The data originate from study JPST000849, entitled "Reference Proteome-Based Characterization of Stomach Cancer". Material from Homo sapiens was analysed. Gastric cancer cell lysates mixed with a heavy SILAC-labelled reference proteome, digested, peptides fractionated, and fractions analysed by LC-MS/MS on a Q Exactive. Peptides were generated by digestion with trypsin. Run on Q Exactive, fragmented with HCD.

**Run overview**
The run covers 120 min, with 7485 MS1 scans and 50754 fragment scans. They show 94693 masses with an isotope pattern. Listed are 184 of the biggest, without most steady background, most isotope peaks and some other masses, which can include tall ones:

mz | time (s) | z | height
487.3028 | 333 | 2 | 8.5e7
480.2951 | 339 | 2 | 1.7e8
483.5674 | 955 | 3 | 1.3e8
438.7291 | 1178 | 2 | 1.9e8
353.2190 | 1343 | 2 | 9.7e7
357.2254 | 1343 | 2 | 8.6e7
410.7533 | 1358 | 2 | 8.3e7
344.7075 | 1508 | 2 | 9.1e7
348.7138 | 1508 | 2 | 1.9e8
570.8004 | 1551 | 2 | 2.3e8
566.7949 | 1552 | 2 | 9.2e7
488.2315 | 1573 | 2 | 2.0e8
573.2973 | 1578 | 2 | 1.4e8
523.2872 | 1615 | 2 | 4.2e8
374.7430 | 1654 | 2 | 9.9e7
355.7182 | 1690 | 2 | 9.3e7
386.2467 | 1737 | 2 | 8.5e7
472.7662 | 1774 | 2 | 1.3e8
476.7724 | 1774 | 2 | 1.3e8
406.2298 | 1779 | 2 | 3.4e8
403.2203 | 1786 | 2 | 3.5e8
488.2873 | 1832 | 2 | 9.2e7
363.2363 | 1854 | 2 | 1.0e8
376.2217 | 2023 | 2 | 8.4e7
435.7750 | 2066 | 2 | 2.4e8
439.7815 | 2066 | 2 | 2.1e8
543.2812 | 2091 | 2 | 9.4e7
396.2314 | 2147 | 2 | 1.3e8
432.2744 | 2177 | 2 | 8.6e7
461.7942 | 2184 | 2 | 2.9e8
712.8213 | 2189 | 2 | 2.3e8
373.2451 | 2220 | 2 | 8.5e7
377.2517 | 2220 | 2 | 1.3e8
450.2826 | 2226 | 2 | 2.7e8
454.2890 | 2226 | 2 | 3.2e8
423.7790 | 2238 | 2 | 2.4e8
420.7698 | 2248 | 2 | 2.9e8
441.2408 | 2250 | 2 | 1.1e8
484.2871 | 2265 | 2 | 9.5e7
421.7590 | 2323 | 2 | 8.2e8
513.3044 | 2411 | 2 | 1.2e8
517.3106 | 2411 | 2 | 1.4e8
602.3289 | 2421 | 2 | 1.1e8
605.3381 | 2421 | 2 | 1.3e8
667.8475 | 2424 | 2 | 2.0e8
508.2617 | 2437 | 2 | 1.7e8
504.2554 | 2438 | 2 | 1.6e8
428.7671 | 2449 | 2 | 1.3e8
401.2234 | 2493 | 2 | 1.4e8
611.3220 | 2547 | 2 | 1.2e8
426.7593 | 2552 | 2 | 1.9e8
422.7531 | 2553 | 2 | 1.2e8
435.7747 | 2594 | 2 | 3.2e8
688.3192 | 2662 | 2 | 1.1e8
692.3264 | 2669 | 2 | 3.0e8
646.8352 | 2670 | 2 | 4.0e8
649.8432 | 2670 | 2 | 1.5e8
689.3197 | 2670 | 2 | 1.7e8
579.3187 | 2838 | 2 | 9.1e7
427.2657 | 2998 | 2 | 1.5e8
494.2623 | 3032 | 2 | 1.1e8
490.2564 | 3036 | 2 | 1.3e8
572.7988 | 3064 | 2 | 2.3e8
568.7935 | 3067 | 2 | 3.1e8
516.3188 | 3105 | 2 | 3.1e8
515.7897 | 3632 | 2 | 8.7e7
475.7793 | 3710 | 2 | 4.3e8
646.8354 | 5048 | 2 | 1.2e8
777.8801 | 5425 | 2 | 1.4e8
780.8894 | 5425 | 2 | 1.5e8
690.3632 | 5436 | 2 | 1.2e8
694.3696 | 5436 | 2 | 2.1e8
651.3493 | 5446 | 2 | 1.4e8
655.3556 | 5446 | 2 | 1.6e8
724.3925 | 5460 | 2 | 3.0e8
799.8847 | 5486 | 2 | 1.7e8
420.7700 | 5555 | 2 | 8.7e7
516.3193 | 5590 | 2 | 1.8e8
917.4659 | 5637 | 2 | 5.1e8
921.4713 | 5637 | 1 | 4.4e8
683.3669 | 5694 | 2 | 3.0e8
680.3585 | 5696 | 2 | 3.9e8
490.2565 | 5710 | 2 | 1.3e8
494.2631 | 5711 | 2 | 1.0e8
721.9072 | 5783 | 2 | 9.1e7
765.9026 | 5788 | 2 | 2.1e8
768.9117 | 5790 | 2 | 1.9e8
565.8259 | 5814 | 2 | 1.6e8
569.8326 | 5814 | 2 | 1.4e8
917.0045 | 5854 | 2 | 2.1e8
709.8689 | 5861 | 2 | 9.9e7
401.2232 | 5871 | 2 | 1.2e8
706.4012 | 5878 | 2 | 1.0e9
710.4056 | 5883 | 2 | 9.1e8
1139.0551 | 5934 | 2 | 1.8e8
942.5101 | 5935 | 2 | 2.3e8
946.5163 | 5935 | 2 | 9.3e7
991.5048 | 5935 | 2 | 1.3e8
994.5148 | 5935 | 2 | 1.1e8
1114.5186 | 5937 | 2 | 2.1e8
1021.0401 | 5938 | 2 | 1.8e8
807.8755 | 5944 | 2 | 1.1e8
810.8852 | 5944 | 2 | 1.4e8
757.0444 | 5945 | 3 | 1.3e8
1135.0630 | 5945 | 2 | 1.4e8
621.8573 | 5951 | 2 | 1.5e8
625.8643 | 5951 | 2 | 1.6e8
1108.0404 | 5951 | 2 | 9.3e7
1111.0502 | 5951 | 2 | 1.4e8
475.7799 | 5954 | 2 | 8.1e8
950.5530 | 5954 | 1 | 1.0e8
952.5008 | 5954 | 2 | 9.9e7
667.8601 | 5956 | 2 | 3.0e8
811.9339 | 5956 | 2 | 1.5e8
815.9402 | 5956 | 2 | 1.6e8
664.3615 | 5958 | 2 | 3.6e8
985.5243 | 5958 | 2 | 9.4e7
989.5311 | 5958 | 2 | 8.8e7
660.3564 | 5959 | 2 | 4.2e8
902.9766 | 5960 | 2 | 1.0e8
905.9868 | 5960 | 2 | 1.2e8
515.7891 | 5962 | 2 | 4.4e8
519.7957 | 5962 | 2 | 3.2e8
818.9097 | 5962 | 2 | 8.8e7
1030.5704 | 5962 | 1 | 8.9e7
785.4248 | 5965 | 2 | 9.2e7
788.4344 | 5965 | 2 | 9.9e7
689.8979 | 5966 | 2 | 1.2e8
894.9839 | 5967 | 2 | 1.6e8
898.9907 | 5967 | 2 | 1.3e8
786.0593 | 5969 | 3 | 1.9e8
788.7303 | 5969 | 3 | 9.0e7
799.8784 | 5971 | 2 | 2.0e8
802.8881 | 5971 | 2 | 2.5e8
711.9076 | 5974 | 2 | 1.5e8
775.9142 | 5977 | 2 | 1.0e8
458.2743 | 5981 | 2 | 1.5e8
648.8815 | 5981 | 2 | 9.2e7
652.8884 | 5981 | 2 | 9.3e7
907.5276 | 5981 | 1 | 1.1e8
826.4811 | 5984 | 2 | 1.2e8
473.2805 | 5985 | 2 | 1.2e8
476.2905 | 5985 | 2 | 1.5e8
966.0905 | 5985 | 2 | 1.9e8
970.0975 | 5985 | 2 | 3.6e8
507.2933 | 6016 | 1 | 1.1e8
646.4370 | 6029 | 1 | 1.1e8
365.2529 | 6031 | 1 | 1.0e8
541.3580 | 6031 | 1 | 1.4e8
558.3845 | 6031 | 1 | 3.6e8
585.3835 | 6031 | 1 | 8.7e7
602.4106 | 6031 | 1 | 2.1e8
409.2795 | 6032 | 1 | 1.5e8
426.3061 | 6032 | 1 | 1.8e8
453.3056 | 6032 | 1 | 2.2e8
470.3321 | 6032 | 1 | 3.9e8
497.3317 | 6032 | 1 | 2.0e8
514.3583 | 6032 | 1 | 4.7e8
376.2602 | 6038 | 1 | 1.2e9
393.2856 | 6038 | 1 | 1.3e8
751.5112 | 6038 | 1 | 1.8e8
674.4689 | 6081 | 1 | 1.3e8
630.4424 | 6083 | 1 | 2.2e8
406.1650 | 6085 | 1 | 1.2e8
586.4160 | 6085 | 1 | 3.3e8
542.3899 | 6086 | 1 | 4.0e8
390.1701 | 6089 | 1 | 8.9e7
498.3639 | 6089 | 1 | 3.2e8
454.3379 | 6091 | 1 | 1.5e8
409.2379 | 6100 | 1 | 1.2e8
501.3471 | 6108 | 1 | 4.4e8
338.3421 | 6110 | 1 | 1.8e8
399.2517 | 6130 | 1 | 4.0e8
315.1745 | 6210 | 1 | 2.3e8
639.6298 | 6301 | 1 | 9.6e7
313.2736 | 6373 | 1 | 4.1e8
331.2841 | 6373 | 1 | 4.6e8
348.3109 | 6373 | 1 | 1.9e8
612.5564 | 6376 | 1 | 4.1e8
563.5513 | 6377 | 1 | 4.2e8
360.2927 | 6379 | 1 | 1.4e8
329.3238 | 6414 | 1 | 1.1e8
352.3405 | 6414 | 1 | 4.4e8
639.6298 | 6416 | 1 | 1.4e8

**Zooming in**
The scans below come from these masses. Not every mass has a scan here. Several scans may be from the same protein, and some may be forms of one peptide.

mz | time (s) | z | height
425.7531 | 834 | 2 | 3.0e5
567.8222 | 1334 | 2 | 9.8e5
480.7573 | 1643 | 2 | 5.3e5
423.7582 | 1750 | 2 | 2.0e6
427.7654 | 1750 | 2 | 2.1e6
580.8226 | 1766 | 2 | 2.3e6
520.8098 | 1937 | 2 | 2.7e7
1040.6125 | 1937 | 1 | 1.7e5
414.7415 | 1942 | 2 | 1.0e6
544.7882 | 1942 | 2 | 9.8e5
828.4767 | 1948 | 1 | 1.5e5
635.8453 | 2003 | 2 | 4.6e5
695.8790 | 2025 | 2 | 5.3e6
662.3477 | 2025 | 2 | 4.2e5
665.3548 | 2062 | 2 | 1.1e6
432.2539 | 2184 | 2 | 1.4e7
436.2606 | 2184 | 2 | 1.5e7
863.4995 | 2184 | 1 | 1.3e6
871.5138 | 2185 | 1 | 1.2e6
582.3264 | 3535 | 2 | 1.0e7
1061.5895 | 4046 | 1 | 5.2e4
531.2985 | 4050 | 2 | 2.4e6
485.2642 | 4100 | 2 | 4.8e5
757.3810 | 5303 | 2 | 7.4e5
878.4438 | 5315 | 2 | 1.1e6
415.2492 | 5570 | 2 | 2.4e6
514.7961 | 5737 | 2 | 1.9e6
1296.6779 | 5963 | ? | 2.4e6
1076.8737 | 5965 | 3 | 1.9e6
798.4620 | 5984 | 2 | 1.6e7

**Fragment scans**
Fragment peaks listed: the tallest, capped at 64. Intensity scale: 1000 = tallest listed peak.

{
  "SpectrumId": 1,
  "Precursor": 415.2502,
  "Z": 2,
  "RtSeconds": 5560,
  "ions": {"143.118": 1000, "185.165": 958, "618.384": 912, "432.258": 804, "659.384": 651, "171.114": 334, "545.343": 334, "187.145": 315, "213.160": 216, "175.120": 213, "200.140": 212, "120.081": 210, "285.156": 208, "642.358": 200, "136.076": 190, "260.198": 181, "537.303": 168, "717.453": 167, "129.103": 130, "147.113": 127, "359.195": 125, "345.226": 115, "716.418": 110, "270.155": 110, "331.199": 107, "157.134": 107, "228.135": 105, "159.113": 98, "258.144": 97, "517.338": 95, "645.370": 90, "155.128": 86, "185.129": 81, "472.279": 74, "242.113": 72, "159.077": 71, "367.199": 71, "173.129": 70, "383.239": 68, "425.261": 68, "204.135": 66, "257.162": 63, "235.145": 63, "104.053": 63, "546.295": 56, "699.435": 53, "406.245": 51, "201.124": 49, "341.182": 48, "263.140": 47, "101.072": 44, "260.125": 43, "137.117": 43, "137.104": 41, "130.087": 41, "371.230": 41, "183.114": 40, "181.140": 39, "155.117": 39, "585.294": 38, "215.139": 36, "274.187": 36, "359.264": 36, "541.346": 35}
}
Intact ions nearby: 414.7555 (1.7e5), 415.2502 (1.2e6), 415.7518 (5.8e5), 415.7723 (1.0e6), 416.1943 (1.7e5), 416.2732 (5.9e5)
Assigned peaks:
- 155.128: y_1
- 270.155: y_2
- 383.239: y_3
- 546.295: y_4
- 645.370: y_5
- 716.418: y_6
- 185.129: b_2
- 137.117: y_1-H2O
- 157.134: a_2
- 406.245: precursor-H2O(2+)
- 136.076: immonium Y
Peptide candidates:
1. LAVYIDK[Label:13C(6)15N(2)] | 90%
Protein: Lamin-B1 (LMNB1, P20700)
Likely co-fragmented peptide: GLNISAVR [z=2] - b_2 171.114, y_1 175.120, y_2 274.187, b_3 285.156, y_3 345.226, y_4 432.258, y_5 545.343, y_6 659.384

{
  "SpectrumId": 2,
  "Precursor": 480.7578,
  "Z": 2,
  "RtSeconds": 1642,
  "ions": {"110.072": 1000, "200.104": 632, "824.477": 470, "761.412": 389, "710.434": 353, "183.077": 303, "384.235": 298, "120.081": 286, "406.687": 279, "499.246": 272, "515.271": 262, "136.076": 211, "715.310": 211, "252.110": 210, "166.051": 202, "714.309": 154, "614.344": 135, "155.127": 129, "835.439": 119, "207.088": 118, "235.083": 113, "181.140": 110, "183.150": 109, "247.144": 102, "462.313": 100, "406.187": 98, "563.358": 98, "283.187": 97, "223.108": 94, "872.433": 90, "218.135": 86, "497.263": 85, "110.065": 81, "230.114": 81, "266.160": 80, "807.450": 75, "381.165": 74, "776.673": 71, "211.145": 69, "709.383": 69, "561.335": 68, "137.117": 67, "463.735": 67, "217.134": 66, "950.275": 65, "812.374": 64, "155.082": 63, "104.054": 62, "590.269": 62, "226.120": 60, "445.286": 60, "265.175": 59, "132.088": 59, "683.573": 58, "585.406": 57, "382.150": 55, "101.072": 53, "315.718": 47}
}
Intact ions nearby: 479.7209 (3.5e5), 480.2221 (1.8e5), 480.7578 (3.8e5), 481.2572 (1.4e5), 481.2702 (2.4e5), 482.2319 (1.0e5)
Assigned peaks:
- 155.127: y_1
- 283.187: y_2
- 384.235: y_3
- 515.271: y_4
- 614.344: y_5
- 761.412: y_6
- 200.104: b_2
- 137.117: y_1-H2O
- 265.175: y_2-H2O
- 266.160: y_2-NH3
- 497.263: y_4-H2O
- 183.077: b_2-NH3
- 101.072: immonium Q
- 104.054: immonium M
- 120.081: immonium F
Peptide candidates:
1. AQFVMTQK[Label:13C(6)15N(2)] | 99%
Protein: Telomere length regulation protein TEL2 homolog (TELO2, Q9Y4R8)

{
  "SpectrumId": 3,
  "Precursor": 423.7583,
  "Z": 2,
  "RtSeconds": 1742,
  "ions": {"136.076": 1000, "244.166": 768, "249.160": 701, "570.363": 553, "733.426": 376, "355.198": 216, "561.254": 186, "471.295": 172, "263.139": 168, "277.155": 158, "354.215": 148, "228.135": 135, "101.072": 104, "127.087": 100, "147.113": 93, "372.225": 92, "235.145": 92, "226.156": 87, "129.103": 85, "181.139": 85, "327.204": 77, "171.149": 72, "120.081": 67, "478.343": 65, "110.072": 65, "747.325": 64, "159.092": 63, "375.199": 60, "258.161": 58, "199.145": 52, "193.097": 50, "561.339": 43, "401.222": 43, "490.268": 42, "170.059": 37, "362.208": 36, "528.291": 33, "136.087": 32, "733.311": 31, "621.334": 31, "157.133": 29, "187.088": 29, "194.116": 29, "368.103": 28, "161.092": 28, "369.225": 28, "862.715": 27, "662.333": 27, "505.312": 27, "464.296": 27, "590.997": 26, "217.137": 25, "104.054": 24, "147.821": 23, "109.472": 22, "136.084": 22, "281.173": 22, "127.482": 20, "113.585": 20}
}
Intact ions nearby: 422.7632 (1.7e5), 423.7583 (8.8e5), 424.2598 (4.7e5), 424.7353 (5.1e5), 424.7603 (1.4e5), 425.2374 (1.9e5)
Assigned peaks:
- 147.113: y_1
- 244.166: y_2
- 372.225: y_3
- 471.295: y_4
- 570.363: y_5
- 733.426: y_6
- 277.155: b_2
- 129.103: y_1-H2O
- 226.156: y_2-H2O
- 354.215: y_3-H2O
- 355.198: y_3-NH3
- 249.160: a_2
- 171.149: internal VV-CO
- 199.145: internal VV
- 228.135: internal VQ
- 235.145: internal YV-CO
- 263.139: internal YV
- 327.204: internal VVQ
- 362.208: internal YVV
- 490.268: internal YVVQ
- 101.072: immonium Q
- 136.076: immonium Y
Peptide candidates:
1. IYVVQPK | 99%
Protein: C-Jun-amino-terminal kinase-interacting protein 4 (SPAG9, O60271)

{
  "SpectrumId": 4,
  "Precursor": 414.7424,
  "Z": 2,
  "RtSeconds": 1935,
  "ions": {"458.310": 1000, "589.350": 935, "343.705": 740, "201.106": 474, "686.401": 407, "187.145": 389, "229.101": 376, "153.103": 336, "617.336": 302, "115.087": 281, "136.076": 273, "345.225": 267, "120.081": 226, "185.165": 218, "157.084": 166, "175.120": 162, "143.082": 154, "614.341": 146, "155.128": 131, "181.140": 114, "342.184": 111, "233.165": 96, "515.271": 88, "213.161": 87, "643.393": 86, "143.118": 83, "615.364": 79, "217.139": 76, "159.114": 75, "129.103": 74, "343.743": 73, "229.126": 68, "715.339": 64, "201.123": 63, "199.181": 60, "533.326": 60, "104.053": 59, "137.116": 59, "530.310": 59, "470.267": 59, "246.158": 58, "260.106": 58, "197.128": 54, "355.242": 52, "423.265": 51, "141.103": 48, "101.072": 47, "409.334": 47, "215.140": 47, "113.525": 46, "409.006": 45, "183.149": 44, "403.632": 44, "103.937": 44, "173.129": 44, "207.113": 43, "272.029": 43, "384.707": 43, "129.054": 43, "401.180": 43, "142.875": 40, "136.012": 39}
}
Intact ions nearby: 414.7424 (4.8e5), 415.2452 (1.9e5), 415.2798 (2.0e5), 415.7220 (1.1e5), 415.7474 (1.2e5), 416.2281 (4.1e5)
Assigned peaks:
- 175.120: y_1
- 246.158: y_2
- 345.225: y_3
- 458.310: y_4
- 589.350: y_5
- 686.401: y_6
- 343.705: y_6(2+)
- 143.082: b_2
- 115.087: a_2
- 185.165: internal LV-CO
- 201.106: internal PM-CO
- 213.161: internal LV
- 229.101: internal PM
- 342.184: internal PML
- 104.053: immonium M
Peptide candidates:
1. AAPMLVAR | 99%
Protein: Ectoderm-neural cortex protein 1 (ENC1, O14682)

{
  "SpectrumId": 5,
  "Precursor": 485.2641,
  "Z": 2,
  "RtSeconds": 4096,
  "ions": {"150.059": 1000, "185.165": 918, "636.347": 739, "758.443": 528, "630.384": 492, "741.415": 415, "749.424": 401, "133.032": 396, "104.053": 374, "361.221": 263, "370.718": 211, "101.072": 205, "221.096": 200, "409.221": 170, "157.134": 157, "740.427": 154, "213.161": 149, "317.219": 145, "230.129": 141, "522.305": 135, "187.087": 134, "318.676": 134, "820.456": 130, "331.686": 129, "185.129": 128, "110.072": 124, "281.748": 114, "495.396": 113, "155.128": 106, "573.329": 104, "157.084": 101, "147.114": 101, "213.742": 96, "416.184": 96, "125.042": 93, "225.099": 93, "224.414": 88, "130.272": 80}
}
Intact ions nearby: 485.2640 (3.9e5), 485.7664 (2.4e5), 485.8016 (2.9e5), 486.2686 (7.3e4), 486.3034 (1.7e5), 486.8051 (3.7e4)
Assigned peaks:
- 150.059: y_1
- 221.096: y_2
- 185.129: b_2
- 409.221: b_4
- 522.305: b_5
- 636.347: b_6
- 318.676: b_6(2+)
- 749.424: b_7
- 157.134: a_2
- 225.099: internal SH
- 104.053: immonium M
- 110.072: immonium H
Peptide candidates:
1. LASHLNLAM | 99%
Protein: Peptidyl-prolyl cis-trans isomerase FKBP4 (FKBP4, Q02790)

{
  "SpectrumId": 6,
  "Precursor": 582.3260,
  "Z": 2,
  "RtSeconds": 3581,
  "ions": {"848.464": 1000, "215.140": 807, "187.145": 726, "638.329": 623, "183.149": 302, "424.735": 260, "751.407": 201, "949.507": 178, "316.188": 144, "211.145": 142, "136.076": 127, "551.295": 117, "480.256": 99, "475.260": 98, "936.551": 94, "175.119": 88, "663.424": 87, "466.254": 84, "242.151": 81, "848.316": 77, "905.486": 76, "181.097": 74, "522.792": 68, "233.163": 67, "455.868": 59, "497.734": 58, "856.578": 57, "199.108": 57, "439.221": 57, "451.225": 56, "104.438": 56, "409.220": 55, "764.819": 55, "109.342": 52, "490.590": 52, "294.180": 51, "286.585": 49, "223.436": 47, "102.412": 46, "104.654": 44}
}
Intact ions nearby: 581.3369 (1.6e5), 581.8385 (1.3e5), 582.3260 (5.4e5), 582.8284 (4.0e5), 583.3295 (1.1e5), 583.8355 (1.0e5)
Assigned peaks:
- 175.119: y_1
- 409.220: y_3
- 480.256: y_4
- 551.295: y_5
- 638.329: y_6
- 751.407: y_7
- 848.464: y_8
- 424.735: y_8(2+)
- 949.507: y_9
- 475.260: y_9(2+)
- 215.140: b_2
- 316.188: b_3
- 466.254: y_9-H2O(2+)
- 522.792: y_10-H2O(2+)
- 187.145: a_2
- 181.097: internal TP-H2O
- 183.149: internal PI-CO
- 199.108: internal TP
- 211.145: internal PI
- 136.076: immonium Y
Peptide candidates:
1. TLTPISAAYAR | 99%
Protein: Bifunctional purine biosynthesis protein ATIC (ATIC, P31939)

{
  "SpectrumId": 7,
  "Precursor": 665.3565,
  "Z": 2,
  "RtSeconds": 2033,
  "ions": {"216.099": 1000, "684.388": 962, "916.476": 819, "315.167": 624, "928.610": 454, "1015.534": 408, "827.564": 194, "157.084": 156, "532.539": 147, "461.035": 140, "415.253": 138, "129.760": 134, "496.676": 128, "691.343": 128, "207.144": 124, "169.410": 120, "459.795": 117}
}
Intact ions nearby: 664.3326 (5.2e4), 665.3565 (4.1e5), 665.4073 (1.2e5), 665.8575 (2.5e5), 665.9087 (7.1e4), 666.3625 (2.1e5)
Assigned peaks:
- 415.253: y_3
- 684.388: y_6
- 916.476: y_8
- 1015.534: y_9
- 216.099: b_2
- 315.167: b_3
Peptide candidates:
1. TNVVTMPTAHPR[Label:13C(6)] | 90%
Protein: Treacle protein (TCOF1, Q13428)

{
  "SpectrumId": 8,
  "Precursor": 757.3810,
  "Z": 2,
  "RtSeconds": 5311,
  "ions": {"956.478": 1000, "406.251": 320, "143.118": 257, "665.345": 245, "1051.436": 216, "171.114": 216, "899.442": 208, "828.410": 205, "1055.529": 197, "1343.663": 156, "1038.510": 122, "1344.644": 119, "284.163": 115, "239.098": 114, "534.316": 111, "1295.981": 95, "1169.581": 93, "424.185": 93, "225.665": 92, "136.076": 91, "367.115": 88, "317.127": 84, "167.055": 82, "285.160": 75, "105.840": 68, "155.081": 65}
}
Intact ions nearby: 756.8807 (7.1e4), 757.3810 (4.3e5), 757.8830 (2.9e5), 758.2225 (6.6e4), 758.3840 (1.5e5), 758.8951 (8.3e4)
Assigned peaks:
- 406.251: y_4
- 534.316: y_5
- 665.345: y_6
- 828.410: y_7
- 899.442: y_8
- 956.478: y_9
- 1055.529: y_10
- 1169.581: y_11
- 1343.663: y_13
- 171.114: b_2
- 1038.510: y_10-NH3
- 143.118: a_2
- 155.081: internal PG
- 136.076: immonium Y
Peptide candidates:
1. AVSSNVGAYMQPGAR[Label:13C(6)] | 99%
Protein: Tuftelin-interacting protein 11 (TFIP11, Q9UBB9)

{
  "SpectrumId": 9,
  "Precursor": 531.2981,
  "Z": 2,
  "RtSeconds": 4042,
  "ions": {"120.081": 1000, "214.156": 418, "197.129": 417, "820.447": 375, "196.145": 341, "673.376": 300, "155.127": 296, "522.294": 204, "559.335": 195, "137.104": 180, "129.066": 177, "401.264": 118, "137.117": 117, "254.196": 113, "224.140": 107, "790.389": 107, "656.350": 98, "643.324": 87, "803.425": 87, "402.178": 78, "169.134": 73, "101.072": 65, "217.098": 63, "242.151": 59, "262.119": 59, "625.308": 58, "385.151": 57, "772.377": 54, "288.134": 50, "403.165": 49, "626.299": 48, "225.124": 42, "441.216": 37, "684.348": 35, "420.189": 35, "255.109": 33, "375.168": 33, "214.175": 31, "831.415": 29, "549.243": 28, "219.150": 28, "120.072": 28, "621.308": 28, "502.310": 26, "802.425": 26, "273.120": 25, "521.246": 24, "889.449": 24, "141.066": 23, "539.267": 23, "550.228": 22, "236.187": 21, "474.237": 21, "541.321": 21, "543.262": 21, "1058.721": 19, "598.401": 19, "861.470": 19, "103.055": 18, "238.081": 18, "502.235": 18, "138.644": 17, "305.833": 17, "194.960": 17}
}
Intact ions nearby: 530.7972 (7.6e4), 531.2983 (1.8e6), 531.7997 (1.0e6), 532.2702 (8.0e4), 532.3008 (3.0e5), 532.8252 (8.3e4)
Assigned peaks:
- 155.127: y_1
- 254.196: y_2
- 401.264: y_3
- 502.310: y_4
- 559.335: y_5
- 673.376: y_6
- 820.447: y_7
- 242.151: b_2
- 137.117: y_1-H2O
- 236.187: y_2-H2O
- 541.321: y_5-H2O
- 656.350: y_6-NH3
- 803.425: y_7-NH3
- 224.140: b_2-H2O
- 225.124: b_2-NH3
- 543.262: b_5-NH3
- 643.324: b_6-H2O
- 790.389: b_7-H2O
- 101.072: a_1
- 214.156: a_2
- 522.294: precursor-H2O(2+)
- 255.109: internal NGT-H2O
- 262.119: internal FN
- 273.120: internal NGT
- 420.189: internal FNGT
- 120.081: immonium F
Peptide candidates:
1. QIFNGTFVK[Label:13C(6)15N(2)] | 99%
Protein: Large ribosomal subunit protein uL30 (RPL7, P18124)

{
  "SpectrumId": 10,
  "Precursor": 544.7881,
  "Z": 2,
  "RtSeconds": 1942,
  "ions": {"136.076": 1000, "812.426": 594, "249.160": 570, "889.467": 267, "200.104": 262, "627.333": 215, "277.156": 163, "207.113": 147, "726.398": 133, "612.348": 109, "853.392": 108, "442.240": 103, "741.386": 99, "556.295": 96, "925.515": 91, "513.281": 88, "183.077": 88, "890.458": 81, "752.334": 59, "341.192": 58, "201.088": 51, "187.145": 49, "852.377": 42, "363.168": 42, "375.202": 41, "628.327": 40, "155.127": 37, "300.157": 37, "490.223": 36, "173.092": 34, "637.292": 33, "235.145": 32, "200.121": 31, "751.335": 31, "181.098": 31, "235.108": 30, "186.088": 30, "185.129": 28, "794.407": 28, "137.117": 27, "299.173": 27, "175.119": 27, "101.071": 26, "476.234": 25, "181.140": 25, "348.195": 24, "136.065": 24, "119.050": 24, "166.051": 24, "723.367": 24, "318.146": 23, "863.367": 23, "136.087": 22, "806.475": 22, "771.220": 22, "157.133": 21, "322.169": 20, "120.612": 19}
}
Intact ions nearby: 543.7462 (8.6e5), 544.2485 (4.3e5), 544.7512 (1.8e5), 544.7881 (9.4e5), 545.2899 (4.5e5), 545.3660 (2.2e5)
Assigned peaks:
- 155.127: y_1
- 341.192: y_3
- 442.240: y_4
- 513.281: y_5
- 612.348: y_6
- 741.386: y_7
- 812.426: y_8
- 925.515: y_9
- 277.156: b_2
- 348.195: b_3
- 137.117: y_1-H2O
- 723.367: y_7-H2O
- 794.407: y_8-H2O
- 249.160: a_2
- 157.133: internal LA-CO
- 173.092: internal AT
- 183.077: internal AE-H2O
- 185.129: internal LA
- 201.088: internal AE
- 300.157: internal AEV
- 136.076: immonium Y
Peptide candidates:
1. YLAEVATGEK[Label:13C(6)15N(2)] | 99%
Protein: 14-3-3 protein gamma (YWHAG, P61981)

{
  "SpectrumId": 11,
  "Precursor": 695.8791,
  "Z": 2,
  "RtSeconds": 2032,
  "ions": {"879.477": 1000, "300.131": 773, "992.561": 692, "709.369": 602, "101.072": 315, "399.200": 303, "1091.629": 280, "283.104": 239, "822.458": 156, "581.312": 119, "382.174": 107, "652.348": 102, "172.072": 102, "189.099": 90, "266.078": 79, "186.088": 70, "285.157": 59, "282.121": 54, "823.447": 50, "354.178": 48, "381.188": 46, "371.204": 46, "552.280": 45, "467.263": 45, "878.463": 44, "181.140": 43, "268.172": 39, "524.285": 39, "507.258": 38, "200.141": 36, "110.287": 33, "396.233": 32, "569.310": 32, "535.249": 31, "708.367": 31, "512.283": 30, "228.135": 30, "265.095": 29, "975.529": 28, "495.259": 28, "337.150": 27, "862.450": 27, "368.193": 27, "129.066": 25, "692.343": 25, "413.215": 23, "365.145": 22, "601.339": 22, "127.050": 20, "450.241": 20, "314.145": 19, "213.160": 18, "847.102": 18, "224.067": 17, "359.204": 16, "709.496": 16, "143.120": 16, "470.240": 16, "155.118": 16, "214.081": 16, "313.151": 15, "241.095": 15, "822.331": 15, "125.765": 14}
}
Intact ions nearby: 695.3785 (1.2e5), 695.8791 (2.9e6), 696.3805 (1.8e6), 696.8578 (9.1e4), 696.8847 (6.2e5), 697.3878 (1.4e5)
Assigned peaks:
- 181.140: y_1
- 268.172: y_2
- 396.233: y_3
- 524.285: y_4
- 581.312: y_5
- 652.348: y_6
- 709.369: y_7
- 822.458: y_8
- 879.477: y_9
- 992.561: y_10
- 1091.629: y_11
- 172.072: b_2
- 300.131: b_3
- 399.200: b_4
- 512.283: b_5
- 569.310: b_6
- 507.258: y_4-NH3
- 692.343: y_7-NH3
- 862.450: y_9-NH3
- 975.529: y_10-NH3
- 601.339: y_12-H2O(2+)
- 282.121: b_3-H2O
- 283.104: b_3-NH3
- 381.188: b_4-H2O
- 382.174: b_4-NH3
- 495.259: b_5-NH3
- 552.280: b_6-NH3
- 371.204: a_4
- 129.066: internal GA
- 186.088: internal GQ
- 200.141: internal QV-CO
- 213.160: internal VI
- 228.135: internal QV
- 285.157: internal GQV
- 314.145: internal GQQ
- 101.072: immonium Q
Peptide candidates:
1. NGQVIGIGAGQQSR[Label:13C(6)] | 99%
Protein: Bifunctional purine biosynthesis protein ATIC (ATIC, P31939)

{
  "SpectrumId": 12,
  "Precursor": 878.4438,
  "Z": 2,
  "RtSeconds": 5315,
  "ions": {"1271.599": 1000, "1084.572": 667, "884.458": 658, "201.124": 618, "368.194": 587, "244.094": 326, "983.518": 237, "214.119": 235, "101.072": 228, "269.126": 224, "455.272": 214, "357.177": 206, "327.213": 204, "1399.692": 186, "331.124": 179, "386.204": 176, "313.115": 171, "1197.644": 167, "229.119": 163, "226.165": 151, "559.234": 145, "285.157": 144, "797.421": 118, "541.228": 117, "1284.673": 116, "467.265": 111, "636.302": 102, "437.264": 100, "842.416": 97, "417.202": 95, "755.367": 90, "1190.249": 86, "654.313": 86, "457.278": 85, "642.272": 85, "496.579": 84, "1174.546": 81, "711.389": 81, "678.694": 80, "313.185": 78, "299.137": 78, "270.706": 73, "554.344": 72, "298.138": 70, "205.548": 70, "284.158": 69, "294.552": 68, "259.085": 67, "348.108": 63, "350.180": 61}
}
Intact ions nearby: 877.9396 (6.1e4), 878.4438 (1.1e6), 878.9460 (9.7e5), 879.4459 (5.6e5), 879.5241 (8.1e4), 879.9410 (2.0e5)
Assigned peaks:
- 226.165: y_2
- 327.213: y_3
- 455.272: y_4
- 554.344: y_5
- 797.421: y_7
- 884.458: y_8
- 983.518: y_9
- 1084.572: y_10
- 1197.644: y_11
- 1284.673: y_12
- 1399.692: y_13
- 229.119: b_2
- 357.177: b_3
- 559.234: b_5
- 437.264: y_4-H2O
- 541.228: b_5-H2O
- 654.313: b_6-H2O
- 755.367: b_7-H2O
- 201.124: a_2
- 244.094: internal QD
- 313.115: internal QDS-H2O
- 331.124: internal QDS
- 101.072: immonium Q
Peptide candidates:
1. DIQDSLTVSNEVQTAK[Label:13C(6)15N(2)] | 99%
Protein: F-actin-capping protein subunit alpha-2 (CAPZA2, P47755)

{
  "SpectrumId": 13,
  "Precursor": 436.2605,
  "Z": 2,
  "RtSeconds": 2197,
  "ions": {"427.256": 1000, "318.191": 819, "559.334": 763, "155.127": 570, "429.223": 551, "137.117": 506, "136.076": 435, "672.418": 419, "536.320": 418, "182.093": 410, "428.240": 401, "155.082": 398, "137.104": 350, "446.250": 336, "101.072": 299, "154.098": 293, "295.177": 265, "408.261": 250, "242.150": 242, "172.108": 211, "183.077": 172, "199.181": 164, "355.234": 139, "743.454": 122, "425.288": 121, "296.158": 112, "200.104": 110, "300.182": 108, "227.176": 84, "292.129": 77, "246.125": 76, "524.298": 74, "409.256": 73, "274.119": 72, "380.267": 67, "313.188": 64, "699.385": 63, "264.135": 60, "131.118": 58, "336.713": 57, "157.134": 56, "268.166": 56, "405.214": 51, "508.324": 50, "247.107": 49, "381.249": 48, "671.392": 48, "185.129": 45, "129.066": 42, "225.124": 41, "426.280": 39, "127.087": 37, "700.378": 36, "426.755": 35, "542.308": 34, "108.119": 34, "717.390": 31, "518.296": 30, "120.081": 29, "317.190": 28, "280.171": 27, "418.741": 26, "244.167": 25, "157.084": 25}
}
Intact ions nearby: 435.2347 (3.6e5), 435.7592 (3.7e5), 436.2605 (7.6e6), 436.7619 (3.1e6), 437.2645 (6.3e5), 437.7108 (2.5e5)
Assigned peaks:
- 155.127: y_1
- 318.191: y_2
- 446.250: y_3
- 559.334: y_4
- 280.171: y_4(2+)
- 672.418: y_5
- 336.713: y_5(2+)
- 743.454: y_6
- 200.104: b_2
- 313.188: b_3
- 717.390: b_6
- 137.117: y_1-H2O
- 300.182: y_2-H2O
- 428.240: y_3-H2O
- 429.223: y_3-NH3
- 542.308: y_4-NH3
- 182.093: b_2-H2O
- 183.077: b_2-NH3
- 295.177: b_3-H2O
- 296.158: b_3-NH3
- 408.261: b_4-H2O
- 536.320: b_5-H2O
- 699.385: b_6-H2O
- 101.072: a_1
- 172.108: a_2
- 427.256: precursor-H2O(2+)
- 157.134: internal AL-CO
- 185.129: internal AL
- 199.181: internal LL-CO
- 227.176: internal LL
- 242.150: internal LQ
- 264.135: internal QY-CO
- 292.129: internal QY
- 355.234: internal LLQ
- 405.214: internal LQY
- 518.296: internal LLQY
- 136.076: immonium Y
Peptide candidates:
1. QALLQYK[Label:13C(6)15N(2)] | 99%
Protein: Peptidyl-prolyl cis-trans isomerase FKBP4 (FKBP4, Q02790)

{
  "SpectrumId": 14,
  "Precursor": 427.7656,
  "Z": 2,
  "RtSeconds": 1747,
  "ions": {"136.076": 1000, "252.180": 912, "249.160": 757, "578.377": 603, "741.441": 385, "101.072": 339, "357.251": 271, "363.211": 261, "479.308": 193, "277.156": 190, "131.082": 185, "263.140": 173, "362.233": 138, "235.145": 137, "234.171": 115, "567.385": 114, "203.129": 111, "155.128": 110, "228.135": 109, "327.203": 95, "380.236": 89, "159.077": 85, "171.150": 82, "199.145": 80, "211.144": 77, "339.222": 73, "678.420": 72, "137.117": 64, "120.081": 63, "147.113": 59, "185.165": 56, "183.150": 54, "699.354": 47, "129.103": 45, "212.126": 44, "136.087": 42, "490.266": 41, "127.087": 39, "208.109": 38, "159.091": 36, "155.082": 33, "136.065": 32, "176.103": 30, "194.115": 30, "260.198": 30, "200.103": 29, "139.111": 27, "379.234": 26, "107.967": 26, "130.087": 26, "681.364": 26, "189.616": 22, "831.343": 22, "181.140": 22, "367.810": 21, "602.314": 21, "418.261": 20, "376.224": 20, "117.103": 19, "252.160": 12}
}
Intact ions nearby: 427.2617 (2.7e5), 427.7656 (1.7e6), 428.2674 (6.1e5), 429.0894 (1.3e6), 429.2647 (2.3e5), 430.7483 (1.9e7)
Relative to scan 3, the neutral mass is about 8.01 Da heavier. The peaks in common include scan 3's b_2. Shifted by that mass: that scan's y_1 to 155.128, y_2 to 252.180, y_3 to 380.236, y_4 to 479.308, y_5 to 578.377.
Assigned peaks:
- 155.128: y_1
- 252.180: y_2
- 380.236: y_3
- 479.308: y_4
- 578.377: y_5
- 741.441: y_6
- 277.156: b_2
- 376.224: b_3
- 137.117: y_1-H2O
- 234.171: y_2-H2O
- 363.211: y_3-NH3
- 249.160: a_2
- 171.150: internal VV-CO
- 199.145: internal VV
- 228.135: internal VQ
- 235.145: internal YV-CO
- 263.140: internal YV
- 327.203: internal VVQ
- 490.266: internal YVVQ
- 101.072: immonium Q
- 136.076: immonium Y
Peptide candidates:
1. IYVVQPK[Label:13C(6)15N(2)] | 99%
Protein: C-Jun-amino-terminal kinase-interacting protein 4 (SPAG9, O60271)

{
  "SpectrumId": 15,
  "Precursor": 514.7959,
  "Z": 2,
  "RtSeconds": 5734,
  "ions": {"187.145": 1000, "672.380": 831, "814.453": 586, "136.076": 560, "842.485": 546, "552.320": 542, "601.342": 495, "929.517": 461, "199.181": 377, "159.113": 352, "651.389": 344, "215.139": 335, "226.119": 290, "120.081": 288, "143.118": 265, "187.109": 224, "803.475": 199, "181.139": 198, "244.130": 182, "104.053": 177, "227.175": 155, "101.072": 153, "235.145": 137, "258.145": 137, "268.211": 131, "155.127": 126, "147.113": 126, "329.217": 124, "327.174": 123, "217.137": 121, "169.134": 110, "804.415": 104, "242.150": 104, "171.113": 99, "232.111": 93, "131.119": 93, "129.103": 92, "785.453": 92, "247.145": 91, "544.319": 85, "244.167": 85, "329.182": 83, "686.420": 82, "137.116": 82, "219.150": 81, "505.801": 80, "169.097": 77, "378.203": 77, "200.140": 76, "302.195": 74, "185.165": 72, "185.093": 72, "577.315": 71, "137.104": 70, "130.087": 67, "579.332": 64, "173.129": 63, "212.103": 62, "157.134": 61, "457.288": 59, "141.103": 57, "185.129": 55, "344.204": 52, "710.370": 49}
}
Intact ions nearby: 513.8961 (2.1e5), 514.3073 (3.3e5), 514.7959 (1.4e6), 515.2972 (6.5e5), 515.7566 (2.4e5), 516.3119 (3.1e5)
Assigned peaks:
- 181.139: y_1
- 344.204: y_2
- 457.288: y_3
- 544.319: y_4
- 601.342: y_5
- 672.380: y_6
- 842.485: y_8
- 929.517: y_9
- 187.109: b_2
- 244.130: b_3
- 327.174: y_2-NH3
- 169.097: b_2-H2O
- 226.119: b_3-H2O
- 159.113: a_2
- 242.150: internal GLA
- 258.145: internal SGL
- 329.182: internal SGLA
- 136.076: immonium Y
Peptide candidates:
1. VSGLAGSIYR[Label:13C(6)] | 99%
Protein: C-Jun-amino-terminal kinase-interacting protein 4 (SPAG9, O60271) (or a close relative)

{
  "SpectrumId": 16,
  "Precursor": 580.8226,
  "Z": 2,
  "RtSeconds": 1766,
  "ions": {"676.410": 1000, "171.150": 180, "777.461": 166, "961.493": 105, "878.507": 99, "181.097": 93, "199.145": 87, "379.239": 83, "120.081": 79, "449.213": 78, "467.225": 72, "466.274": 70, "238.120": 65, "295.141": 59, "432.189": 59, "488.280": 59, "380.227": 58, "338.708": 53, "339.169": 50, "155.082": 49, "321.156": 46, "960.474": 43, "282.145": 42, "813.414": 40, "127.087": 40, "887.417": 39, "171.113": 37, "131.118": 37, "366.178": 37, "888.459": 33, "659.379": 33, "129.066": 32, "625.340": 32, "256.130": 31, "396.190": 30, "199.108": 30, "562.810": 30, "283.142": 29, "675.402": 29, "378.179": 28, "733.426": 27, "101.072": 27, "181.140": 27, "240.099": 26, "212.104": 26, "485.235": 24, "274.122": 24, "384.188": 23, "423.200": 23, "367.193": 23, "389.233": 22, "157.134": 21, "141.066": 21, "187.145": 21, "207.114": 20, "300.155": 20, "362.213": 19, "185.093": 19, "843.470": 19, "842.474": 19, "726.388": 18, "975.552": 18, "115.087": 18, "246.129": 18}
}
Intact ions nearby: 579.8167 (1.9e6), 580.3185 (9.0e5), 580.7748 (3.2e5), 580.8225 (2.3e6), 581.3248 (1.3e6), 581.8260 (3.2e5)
Assigned peaks:
- 181.140: y_1
- 379.239: y_3
- 466.274: y_4
- 676.410: y_6
- 338.708: y_6(2+)
- 777.461: y_7
- 389.233: y_7(2+)
- 878.507: y_8
- 975.552: y_9
- 488.280: y_9(2+)
- 129.066: b_2
- 283.142: b_4
- 384.188: b_5
- 485.235: b_6
- 362.213: y_3-NH3
- 659.379: y_6-NH3
- 380.227: y_7-H2O(2+)
- 366.178: b_5-H2O
- 467.225: b_6-H2O
- 101.072: a_2
- 127.087: internal GP-CO
- 155.082: internal GP
- 171.113: internal PT-CO
- 181.097: internal PT-H2O
- 185.093: internal SP
- 199.108: internal PT
- 212.104: internal GGP
- 238.120: internal GPT-H2O
- 256.130: internal GPT
- 282.145: internal PTT-H2O
- 300.155: internal PTT
Peptide candidates:
1. AGGPTTPLSPTR[Label:13C(6)] | 99%
Protein: Lamin-B1 (LMNB1, P20700)

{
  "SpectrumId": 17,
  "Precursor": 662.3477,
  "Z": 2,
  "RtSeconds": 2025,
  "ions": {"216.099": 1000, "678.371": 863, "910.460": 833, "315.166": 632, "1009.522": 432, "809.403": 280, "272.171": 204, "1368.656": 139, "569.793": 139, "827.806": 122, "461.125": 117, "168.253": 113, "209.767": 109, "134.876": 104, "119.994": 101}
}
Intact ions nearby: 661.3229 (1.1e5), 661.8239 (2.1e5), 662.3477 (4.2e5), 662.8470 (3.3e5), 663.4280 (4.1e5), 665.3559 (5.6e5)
Relative to scan 7, the neutral mass is about 6.02 Da lighter. The peaks in common include scan 7's b_2 and b_3. Shifted by that mass: scan 7's y_6 to 678.371, y_8 to 910.460, y_9 to 1009.522.
Assigned peaks:
- 272.171: y_2
- 678.371: y_6
- 809.403: y_7
- 910.460: y_8
- 1009.522: y_9
- 216.099: b_2
- 315.166: b_3
Peptide candidates:
1. TNVVTMPTAHPR | 99%
Protein: Treacle protein (TCOF1, Q13428)

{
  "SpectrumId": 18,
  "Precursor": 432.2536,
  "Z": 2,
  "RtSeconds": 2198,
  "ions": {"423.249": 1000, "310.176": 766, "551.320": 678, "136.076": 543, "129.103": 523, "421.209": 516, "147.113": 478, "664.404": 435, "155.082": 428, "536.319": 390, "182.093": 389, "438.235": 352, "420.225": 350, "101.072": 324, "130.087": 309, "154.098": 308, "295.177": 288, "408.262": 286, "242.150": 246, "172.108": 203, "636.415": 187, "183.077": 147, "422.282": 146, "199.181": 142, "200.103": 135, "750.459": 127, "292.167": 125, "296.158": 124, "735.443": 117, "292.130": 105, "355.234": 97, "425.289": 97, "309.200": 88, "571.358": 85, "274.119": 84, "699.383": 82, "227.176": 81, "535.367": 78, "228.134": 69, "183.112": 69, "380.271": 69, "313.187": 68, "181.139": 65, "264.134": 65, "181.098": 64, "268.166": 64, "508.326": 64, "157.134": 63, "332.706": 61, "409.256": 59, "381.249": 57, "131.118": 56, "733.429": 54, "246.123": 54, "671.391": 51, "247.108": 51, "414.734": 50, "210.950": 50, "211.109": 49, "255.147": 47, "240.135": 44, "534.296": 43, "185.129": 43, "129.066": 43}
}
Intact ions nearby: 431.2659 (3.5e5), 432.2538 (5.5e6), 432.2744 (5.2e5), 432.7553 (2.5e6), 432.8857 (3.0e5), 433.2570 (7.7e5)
Against scan 13, this peptide measures about 8.01 Da lighter. Shared peaks include that scan's b_2 and b_3. Shifted by that mass: scan 13's y_1 to 147.113, y_2 to 310.176, y_3 to 438.235, y_4 to 551.320, y_5 to 664.404.
Assigned peaks:
- 147.113: y_1
- 310.176: y_2
- 438.235: y_3
- 551.320: y_4
- 664.404: y_5
- 332.706: y_5(2+)
- 735.443: y_6
- 200.103: b_2
- 313.187: b_3
- 129.103: y_1-H2O
- 130.087: y_1-NH3
- 292.167: y_2-H2O
- 420.225: y_3-H2O
- 421.209: y_3-NH3
- 534.296: y_4-NH3
- 182.093: b_2-H2O
- 183.077: b_2-NH3
- 295.177: b_3-H2O
- 296.158: b_3-NH3
- 408.262: b_4-H2O
- 536.319: b_5-H2O
- 699.383: b_6-H2O
- 101.072: a_1
- 172.108: a_2
- 423.249: precursor-H2O(2+)
- 157.134: internal AL-CO
- 185.129: internal AL
- 199.181: internal LL-CO
- 227.176: internal LL
- 242.150: internal LQ
- 264.134: internal QY-CO
- 292.130: internal QY
- 355.234: internal LLQ
- 136.076: immonium Y
Peptide candidates:
1. QALLQYK | 99%
Protein: Peptidyl-prolyl cis-trans isomerase FKBP4 (FKBP4, Q02790)

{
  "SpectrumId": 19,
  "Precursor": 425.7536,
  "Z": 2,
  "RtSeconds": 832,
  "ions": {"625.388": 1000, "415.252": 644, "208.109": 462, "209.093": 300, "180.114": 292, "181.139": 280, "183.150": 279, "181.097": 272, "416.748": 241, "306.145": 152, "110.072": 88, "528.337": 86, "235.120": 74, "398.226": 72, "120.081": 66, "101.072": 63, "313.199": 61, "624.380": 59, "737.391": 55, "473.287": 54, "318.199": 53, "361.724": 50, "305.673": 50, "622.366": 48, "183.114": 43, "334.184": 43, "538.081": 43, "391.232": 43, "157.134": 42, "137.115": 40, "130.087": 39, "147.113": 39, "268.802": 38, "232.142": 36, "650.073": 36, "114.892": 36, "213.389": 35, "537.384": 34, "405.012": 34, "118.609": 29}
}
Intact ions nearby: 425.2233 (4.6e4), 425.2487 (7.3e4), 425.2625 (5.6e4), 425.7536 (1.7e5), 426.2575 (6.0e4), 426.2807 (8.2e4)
Assigned peaks:
- 181.139: y_1
- 318.199: y_2
- 415.252: y_3
- 528.337: y_4
- 625.388: y_5
- 313.199: y_5(2+)
- 361.724: y_6(2+)
- 398.226: y_3-NH3
- 208.109: b_2-H2O
- 209.093: b_2-NH3
- 306.145: b_3-NH3
- 101.072: a_1
- 416.748: precursor-H2O(2+)
- 235.120: internal PH
- 110.072: immonium H
Peptide candidates:
1. QPPLPHR[Label:13C(6)] | 99%
Protein: KH domain-containing, RNA-binding, signal transduction-associated protein 1 (KHDRBS1, Q07666)

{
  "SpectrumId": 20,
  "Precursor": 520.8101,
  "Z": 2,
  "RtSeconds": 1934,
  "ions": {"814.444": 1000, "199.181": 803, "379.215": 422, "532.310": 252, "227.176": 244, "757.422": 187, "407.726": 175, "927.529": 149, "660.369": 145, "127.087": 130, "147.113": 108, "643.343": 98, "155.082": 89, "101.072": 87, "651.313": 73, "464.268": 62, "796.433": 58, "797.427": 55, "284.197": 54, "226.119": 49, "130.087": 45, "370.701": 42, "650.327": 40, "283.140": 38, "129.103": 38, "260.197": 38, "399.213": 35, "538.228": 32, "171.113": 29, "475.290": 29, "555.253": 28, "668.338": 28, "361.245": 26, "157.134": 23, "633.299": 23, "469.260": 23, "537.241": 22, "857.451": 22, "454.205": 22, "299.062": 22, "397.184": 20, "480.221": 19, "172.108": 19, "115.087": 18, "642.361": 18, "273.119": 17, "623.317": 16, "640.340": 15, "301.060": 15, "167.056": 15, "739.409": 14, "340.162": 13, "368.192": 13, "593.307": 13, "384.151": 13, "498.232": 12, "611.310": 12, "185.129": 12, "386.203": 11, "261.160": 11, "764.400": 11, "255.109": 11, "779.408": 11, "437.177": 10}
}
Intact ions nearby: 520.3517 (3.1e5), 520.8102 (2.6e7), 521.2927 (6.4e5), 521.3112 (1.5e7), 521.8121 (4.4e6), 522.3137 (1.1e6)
Assigned peaks:
- 147.113: y_1
- 260.197: y_2
- 361.245: y_3
- 475.290: y_4
- 532.310: y_5
- 660.369: y_6
- 757.422: y_7
- 379.215: y_7(2+)
- 814.444: y_8
- 407.726: y_8(2+)
- 927.529: y_9
- 464.268: y_9(2+)
- 227.176: b_2
- 284.197: b_3
- 129.103: y_1-H2O
- 130.087: y_1-NH3
- 642.361: y_6-H2O
- 643.343: y_6-NH3
- 739.409: y_7-H2O
- 370.701: y_7-NH3(2+)
- 796.433: y_8-H2O
- 399.213: y_8-NH3(2+)
- 764.400: b_8-NH3
- 199.181: a_2
- 127.087: internal GP-CO
- 155.082: internal GP
- 171.113: internal LG
- 226.119: internal PQ
- 255.109: internal GNT-H2O
- 273.119: internal GNT
- 283.140: internal GPQ
- 340.162: internal GPQG
- 386.203: internal GNTI
- 397.184: internal PQGN
- 498.232: internal PQGNT
- 101.072: immonium Q
Peptide candidates:
1. ILGPQGNTIK | 99%
Protein: KH domain-containing, RNA-binding, signal transduction-associated protein 1 (KHDRBS1, Q07666)

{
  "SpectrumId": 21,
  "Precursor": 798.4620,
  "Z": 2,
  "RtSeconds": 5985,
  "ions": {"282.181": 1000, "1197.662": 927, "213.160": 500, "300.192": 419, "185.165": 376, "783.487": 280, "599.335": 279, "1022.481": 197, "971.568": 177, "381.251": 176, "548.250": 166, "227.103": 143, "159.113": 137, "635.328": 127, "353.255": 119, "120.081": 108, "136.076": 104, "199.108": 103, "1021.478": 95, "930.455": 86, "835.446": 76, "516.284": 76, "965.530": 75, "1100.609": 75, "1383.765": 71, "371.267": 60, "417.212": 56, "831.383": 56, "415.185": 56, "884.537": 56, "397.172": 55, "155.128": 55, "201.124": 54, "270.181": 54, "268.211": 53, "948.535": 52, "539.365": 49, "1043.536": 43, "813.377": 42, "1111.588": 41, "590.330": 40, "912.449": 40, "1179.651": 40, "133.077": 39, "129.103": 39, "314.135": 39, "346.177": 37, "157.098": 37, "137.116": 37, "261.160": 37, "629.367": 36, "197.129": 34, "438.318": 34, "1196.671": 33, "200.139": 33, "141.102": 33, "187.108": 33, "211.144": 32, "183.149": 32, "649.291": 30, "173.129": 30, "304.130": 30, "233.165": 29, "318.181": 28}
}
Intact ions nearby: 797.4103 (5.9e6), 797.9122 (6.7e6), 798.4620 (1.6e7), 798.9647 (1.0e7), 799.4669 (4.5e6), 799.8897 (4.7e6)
Assigned peaks:
- 155.128: y_1
- 268.211: y_2
- 438.318: y_4
- 539.365: y_5
- 783.487: y_7
- 884.537: y_8
- 971.568: y_9
- 1100.609: y_10
- 1197.662: y_11
- 599.335: y_11(2+)
- 1383.765: y_13
- 213.160: b_2
- 300.192: b_3
- 137.116: y_1-H2O
- 1179.651: y_11-H2O
- 590.330: y_11-H2O(2+)
- 282.181: b_3-H2O
- 381.251: b_4-H2O
- 185.165: a_2
- 159.113: internal SV-CO
- 173.129: internal LS-CO
- 187.108: internal SV
- 197.129: internal VP
- 199.108: internal TP
- 201.124: internal LS
- 227.103: internal PE
- 314.135: internal PES
- 346.177: internal TPF
- 415.185: internal PEST
- 417.212: internal PFTA
- 516.284: internal PFTAV
- 629.367: internal PFTAVL
- 120.081: immonium F
Peptide candidates:
1. VLSVPESTPFTAVLK[Label:13C(6)15N(2)] | 99%
Protein: Ubiquitin-fold modifier 1 (UFM1, P61960)

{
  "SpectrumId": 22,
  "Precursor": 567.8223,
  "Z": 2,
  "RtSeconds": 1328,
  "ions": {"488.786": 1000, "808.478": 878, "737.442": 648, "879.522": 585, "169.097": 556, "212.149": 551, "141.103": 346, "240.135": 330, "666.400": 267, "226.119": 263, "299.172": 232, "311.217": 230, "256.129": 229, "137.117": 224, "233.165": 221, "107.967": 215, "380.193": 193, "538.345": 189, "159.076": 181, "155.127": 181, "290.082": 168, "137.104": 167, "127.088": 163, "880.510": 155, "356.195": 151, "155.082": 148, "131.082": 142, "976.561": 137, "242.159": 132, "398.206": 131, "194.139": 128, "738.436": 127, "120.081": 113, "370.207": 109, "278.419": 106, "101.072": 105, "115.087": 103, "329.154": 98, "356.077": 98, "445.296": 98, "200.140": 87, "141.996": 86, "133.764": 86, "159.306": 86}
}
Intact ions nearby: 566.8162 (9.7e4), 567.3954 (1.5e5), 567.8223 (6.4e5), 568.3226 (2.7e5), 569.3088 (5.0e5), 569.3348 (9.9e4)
Assigned peaks:
- 155.127: y_1
- 212.149: y_2
- 311.217: y_3
- 538.345: y_5
- 666.400: y_6
- 737.442: y_7
- 808.478: y_8
- 879.522: y_9
- 976.561: y_10
- 488.786: y_10(2+)
- 159.076: b_2
- 256.129: b_3
- 398.206: b_5
- 137.117: y_1-H2O
- 194.139: y_2-H2O
- 380.193: b_5-H2O
- 131.082: a_2
- 370.207: a_5
- 127.088: internal GP-CO
- 141.103: internal PA-CO
- 155.082: internal GP
- 169.097: internal PA
- 226.119: internal GPA
- 240.135: internal PAA
- 299.172: internal AQV
- 356.195: internal QVQ
- 101.072: immonium Q
Peptide candidates:
1. TGPAAAQVQVGK[Label:13C(6)15N(2)] | 99%
Protein: Treacle protein (TCOF1, Q13428)

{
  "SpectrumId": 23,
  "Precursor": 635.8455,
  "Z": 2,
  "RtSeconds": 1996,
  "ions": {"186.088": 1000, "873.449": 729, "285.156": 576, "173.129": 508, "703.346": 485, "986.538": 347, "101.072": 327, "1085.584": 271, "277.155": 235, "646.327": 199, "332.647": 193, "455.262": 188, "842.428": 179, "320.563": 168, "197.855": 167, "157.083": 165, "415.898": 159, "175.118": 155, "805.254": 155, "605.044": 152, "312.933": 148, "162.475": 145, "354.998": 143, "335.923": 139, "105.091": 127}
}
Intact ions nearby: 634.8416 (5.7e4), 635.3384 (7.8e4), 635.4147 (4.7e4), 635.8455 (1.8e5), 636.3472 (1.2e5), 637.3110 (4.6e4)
Assigned peaks:
- 175.118: y_1
- 646.327: y_6
- 703.346: y_7
- 873.449: y_9
- 986.538: y_10
- 186.088: b_2
- 285.156: b_3
- 455.262: b_5
- 101.072: immonium Q
Peptide candidates:
1. GQVIGIGAGQQSR | 99%
Protein: Bifunctional purine biosynthesis protein ATIC (ATIC, P31939)

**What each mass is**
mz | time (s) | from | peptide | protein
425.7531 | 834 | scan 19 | QPPLPHR[Label:13C(6)] | KHDRBS1
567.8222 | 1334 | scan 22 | TGPAAAQVQVGK[Label:13C(6)15N(2)] | TCOF1
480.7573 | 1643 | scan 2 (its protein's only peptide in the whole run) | AQFVMTQK[Label:13C(6)15N(2)] | TELO2 (rests on one peptide)
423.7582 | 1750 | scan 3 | IYVVQPK | SPAG9
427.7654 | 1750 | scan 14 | IYVVQPK[Label:13C(6)15N(2)] | SPAG9
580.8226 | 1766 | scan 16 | AGGPTTPLSPTR[Label:13C(6)] | LMNB1
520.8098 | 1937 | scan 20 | ILGPQGNTIK | KHDRBS1
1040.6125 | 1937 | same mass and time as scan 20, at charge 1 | ILGPQGNTIK | KHDRBS1
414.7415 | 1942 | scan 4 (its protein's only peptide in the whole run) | AAPMLVAR | ENC1 (rests on one peptide)
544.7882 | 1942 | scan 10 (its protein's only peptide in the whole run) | YLAEVATGEK[Label:13C(6)15N(2)] | YWHAG (rests on one peptide)
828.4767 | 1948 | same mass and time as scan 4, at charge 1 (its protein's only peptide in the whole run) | AAPMLVAR | ENC1 (rests on one peptide)
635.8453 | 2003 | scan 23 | GQVIGIGAGQQSR | ATIC
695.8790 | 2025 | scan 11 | NGQVIGIGAGQQSR[Label:13C(6)] | ATIC
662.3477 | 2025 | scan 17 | TNVVTMPTAHPR | TCOF1
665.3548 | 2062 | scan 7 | TNVVTMPTAHPR[Label:13C(6)] | TCOF1
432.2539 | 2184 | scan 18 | QALLQYK | FKBP4
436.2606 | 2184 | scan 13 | QALLQYK[Label:13C(6)15N(2)] | FKBP4
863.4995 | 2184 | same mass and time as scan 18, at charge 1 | QALLQYK | FKBP4
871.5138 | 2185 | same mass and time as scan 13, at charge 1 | QALLQYK[Label:13C(6)15N(2)] | FKBP4
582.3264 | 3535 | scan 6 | TLTPISAAYAR | ATIC
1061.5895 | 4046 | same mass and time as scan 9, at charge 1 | QIFNGTFVK[Label:13C(6)15N(2)] | RPL7
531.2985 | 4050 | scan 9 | QIFNGTFVK[Label:13C(6)15N(2)] | RPL7
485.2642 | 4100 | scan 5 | LASHLNLAM | FKBP4
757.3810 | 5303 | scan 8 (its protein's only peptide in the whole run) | AVSSNVGAYMQPGAR[Label:13C(6)] | TFIP11 (rests on one peptide)
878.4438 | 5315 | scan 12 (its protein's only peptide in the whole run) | DIQDSLTVSNEVQTAK[Label:13C(6)15N(2)] | CAPZA2 (rests on one peptide)
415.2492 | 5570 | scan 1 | LAVYIDK[Label:13C(6)15N(2)] | LMNB1
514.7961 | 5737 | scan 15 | VSGLAGSIYR[Label:13C(6)] | SPAG9 (or a close relative)
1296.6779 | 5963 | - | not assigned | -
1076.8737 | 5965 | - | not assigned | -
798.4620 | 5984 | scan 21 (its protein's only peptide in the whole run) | VLSVPESTPFTAVLK[Label:13C(6)15N(2)] | UFM1 (rests on one peptide)

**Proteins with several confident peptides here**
- Scans 1 and 16: 2 peptides of Lamin-B1 (LMNB1, P20700). These scans cover residues 15-26 and 43-49 of its 586 residues.
- Scans 3, 14 and 15: 2 peptides of C-Jun-amino-terminal kinase-interacting protein 4 (SPAG9, O60271). These scans cover residues 24-33 and 1068-1074 of its 1321 residues. 1 of the peptides could also come from a close relative.
- Scans 5, 13 and 18: 2 peptides of Peptidyl-prolyl cis-trans isomerase FKBP4 (FKBP4, Q02790). These scans cover residues 288-294 and 319-327 of its 459 residues.
- Scans 6, 11 and 23: 3 peptides of Bifunctional purine biosynthesis protein ATIC (ATIC, P31939). These scans cover residues 295-305 and 438-451 of its 592 residues.
- Scans 7, 17 and 22: 2 peptides of Treacle protein (TCOF1, Q13428). These scans cover residues 459-470 and 1019-1030 of its 1488 residues.
- Scans 19 and 20: 2 peptides of KH domain-containing, RNA-binding, signal transduction-associated protein 1 (KHDRBS1, Q07666). These scans cover residues 37-43 and 176-185 of its 443 residues.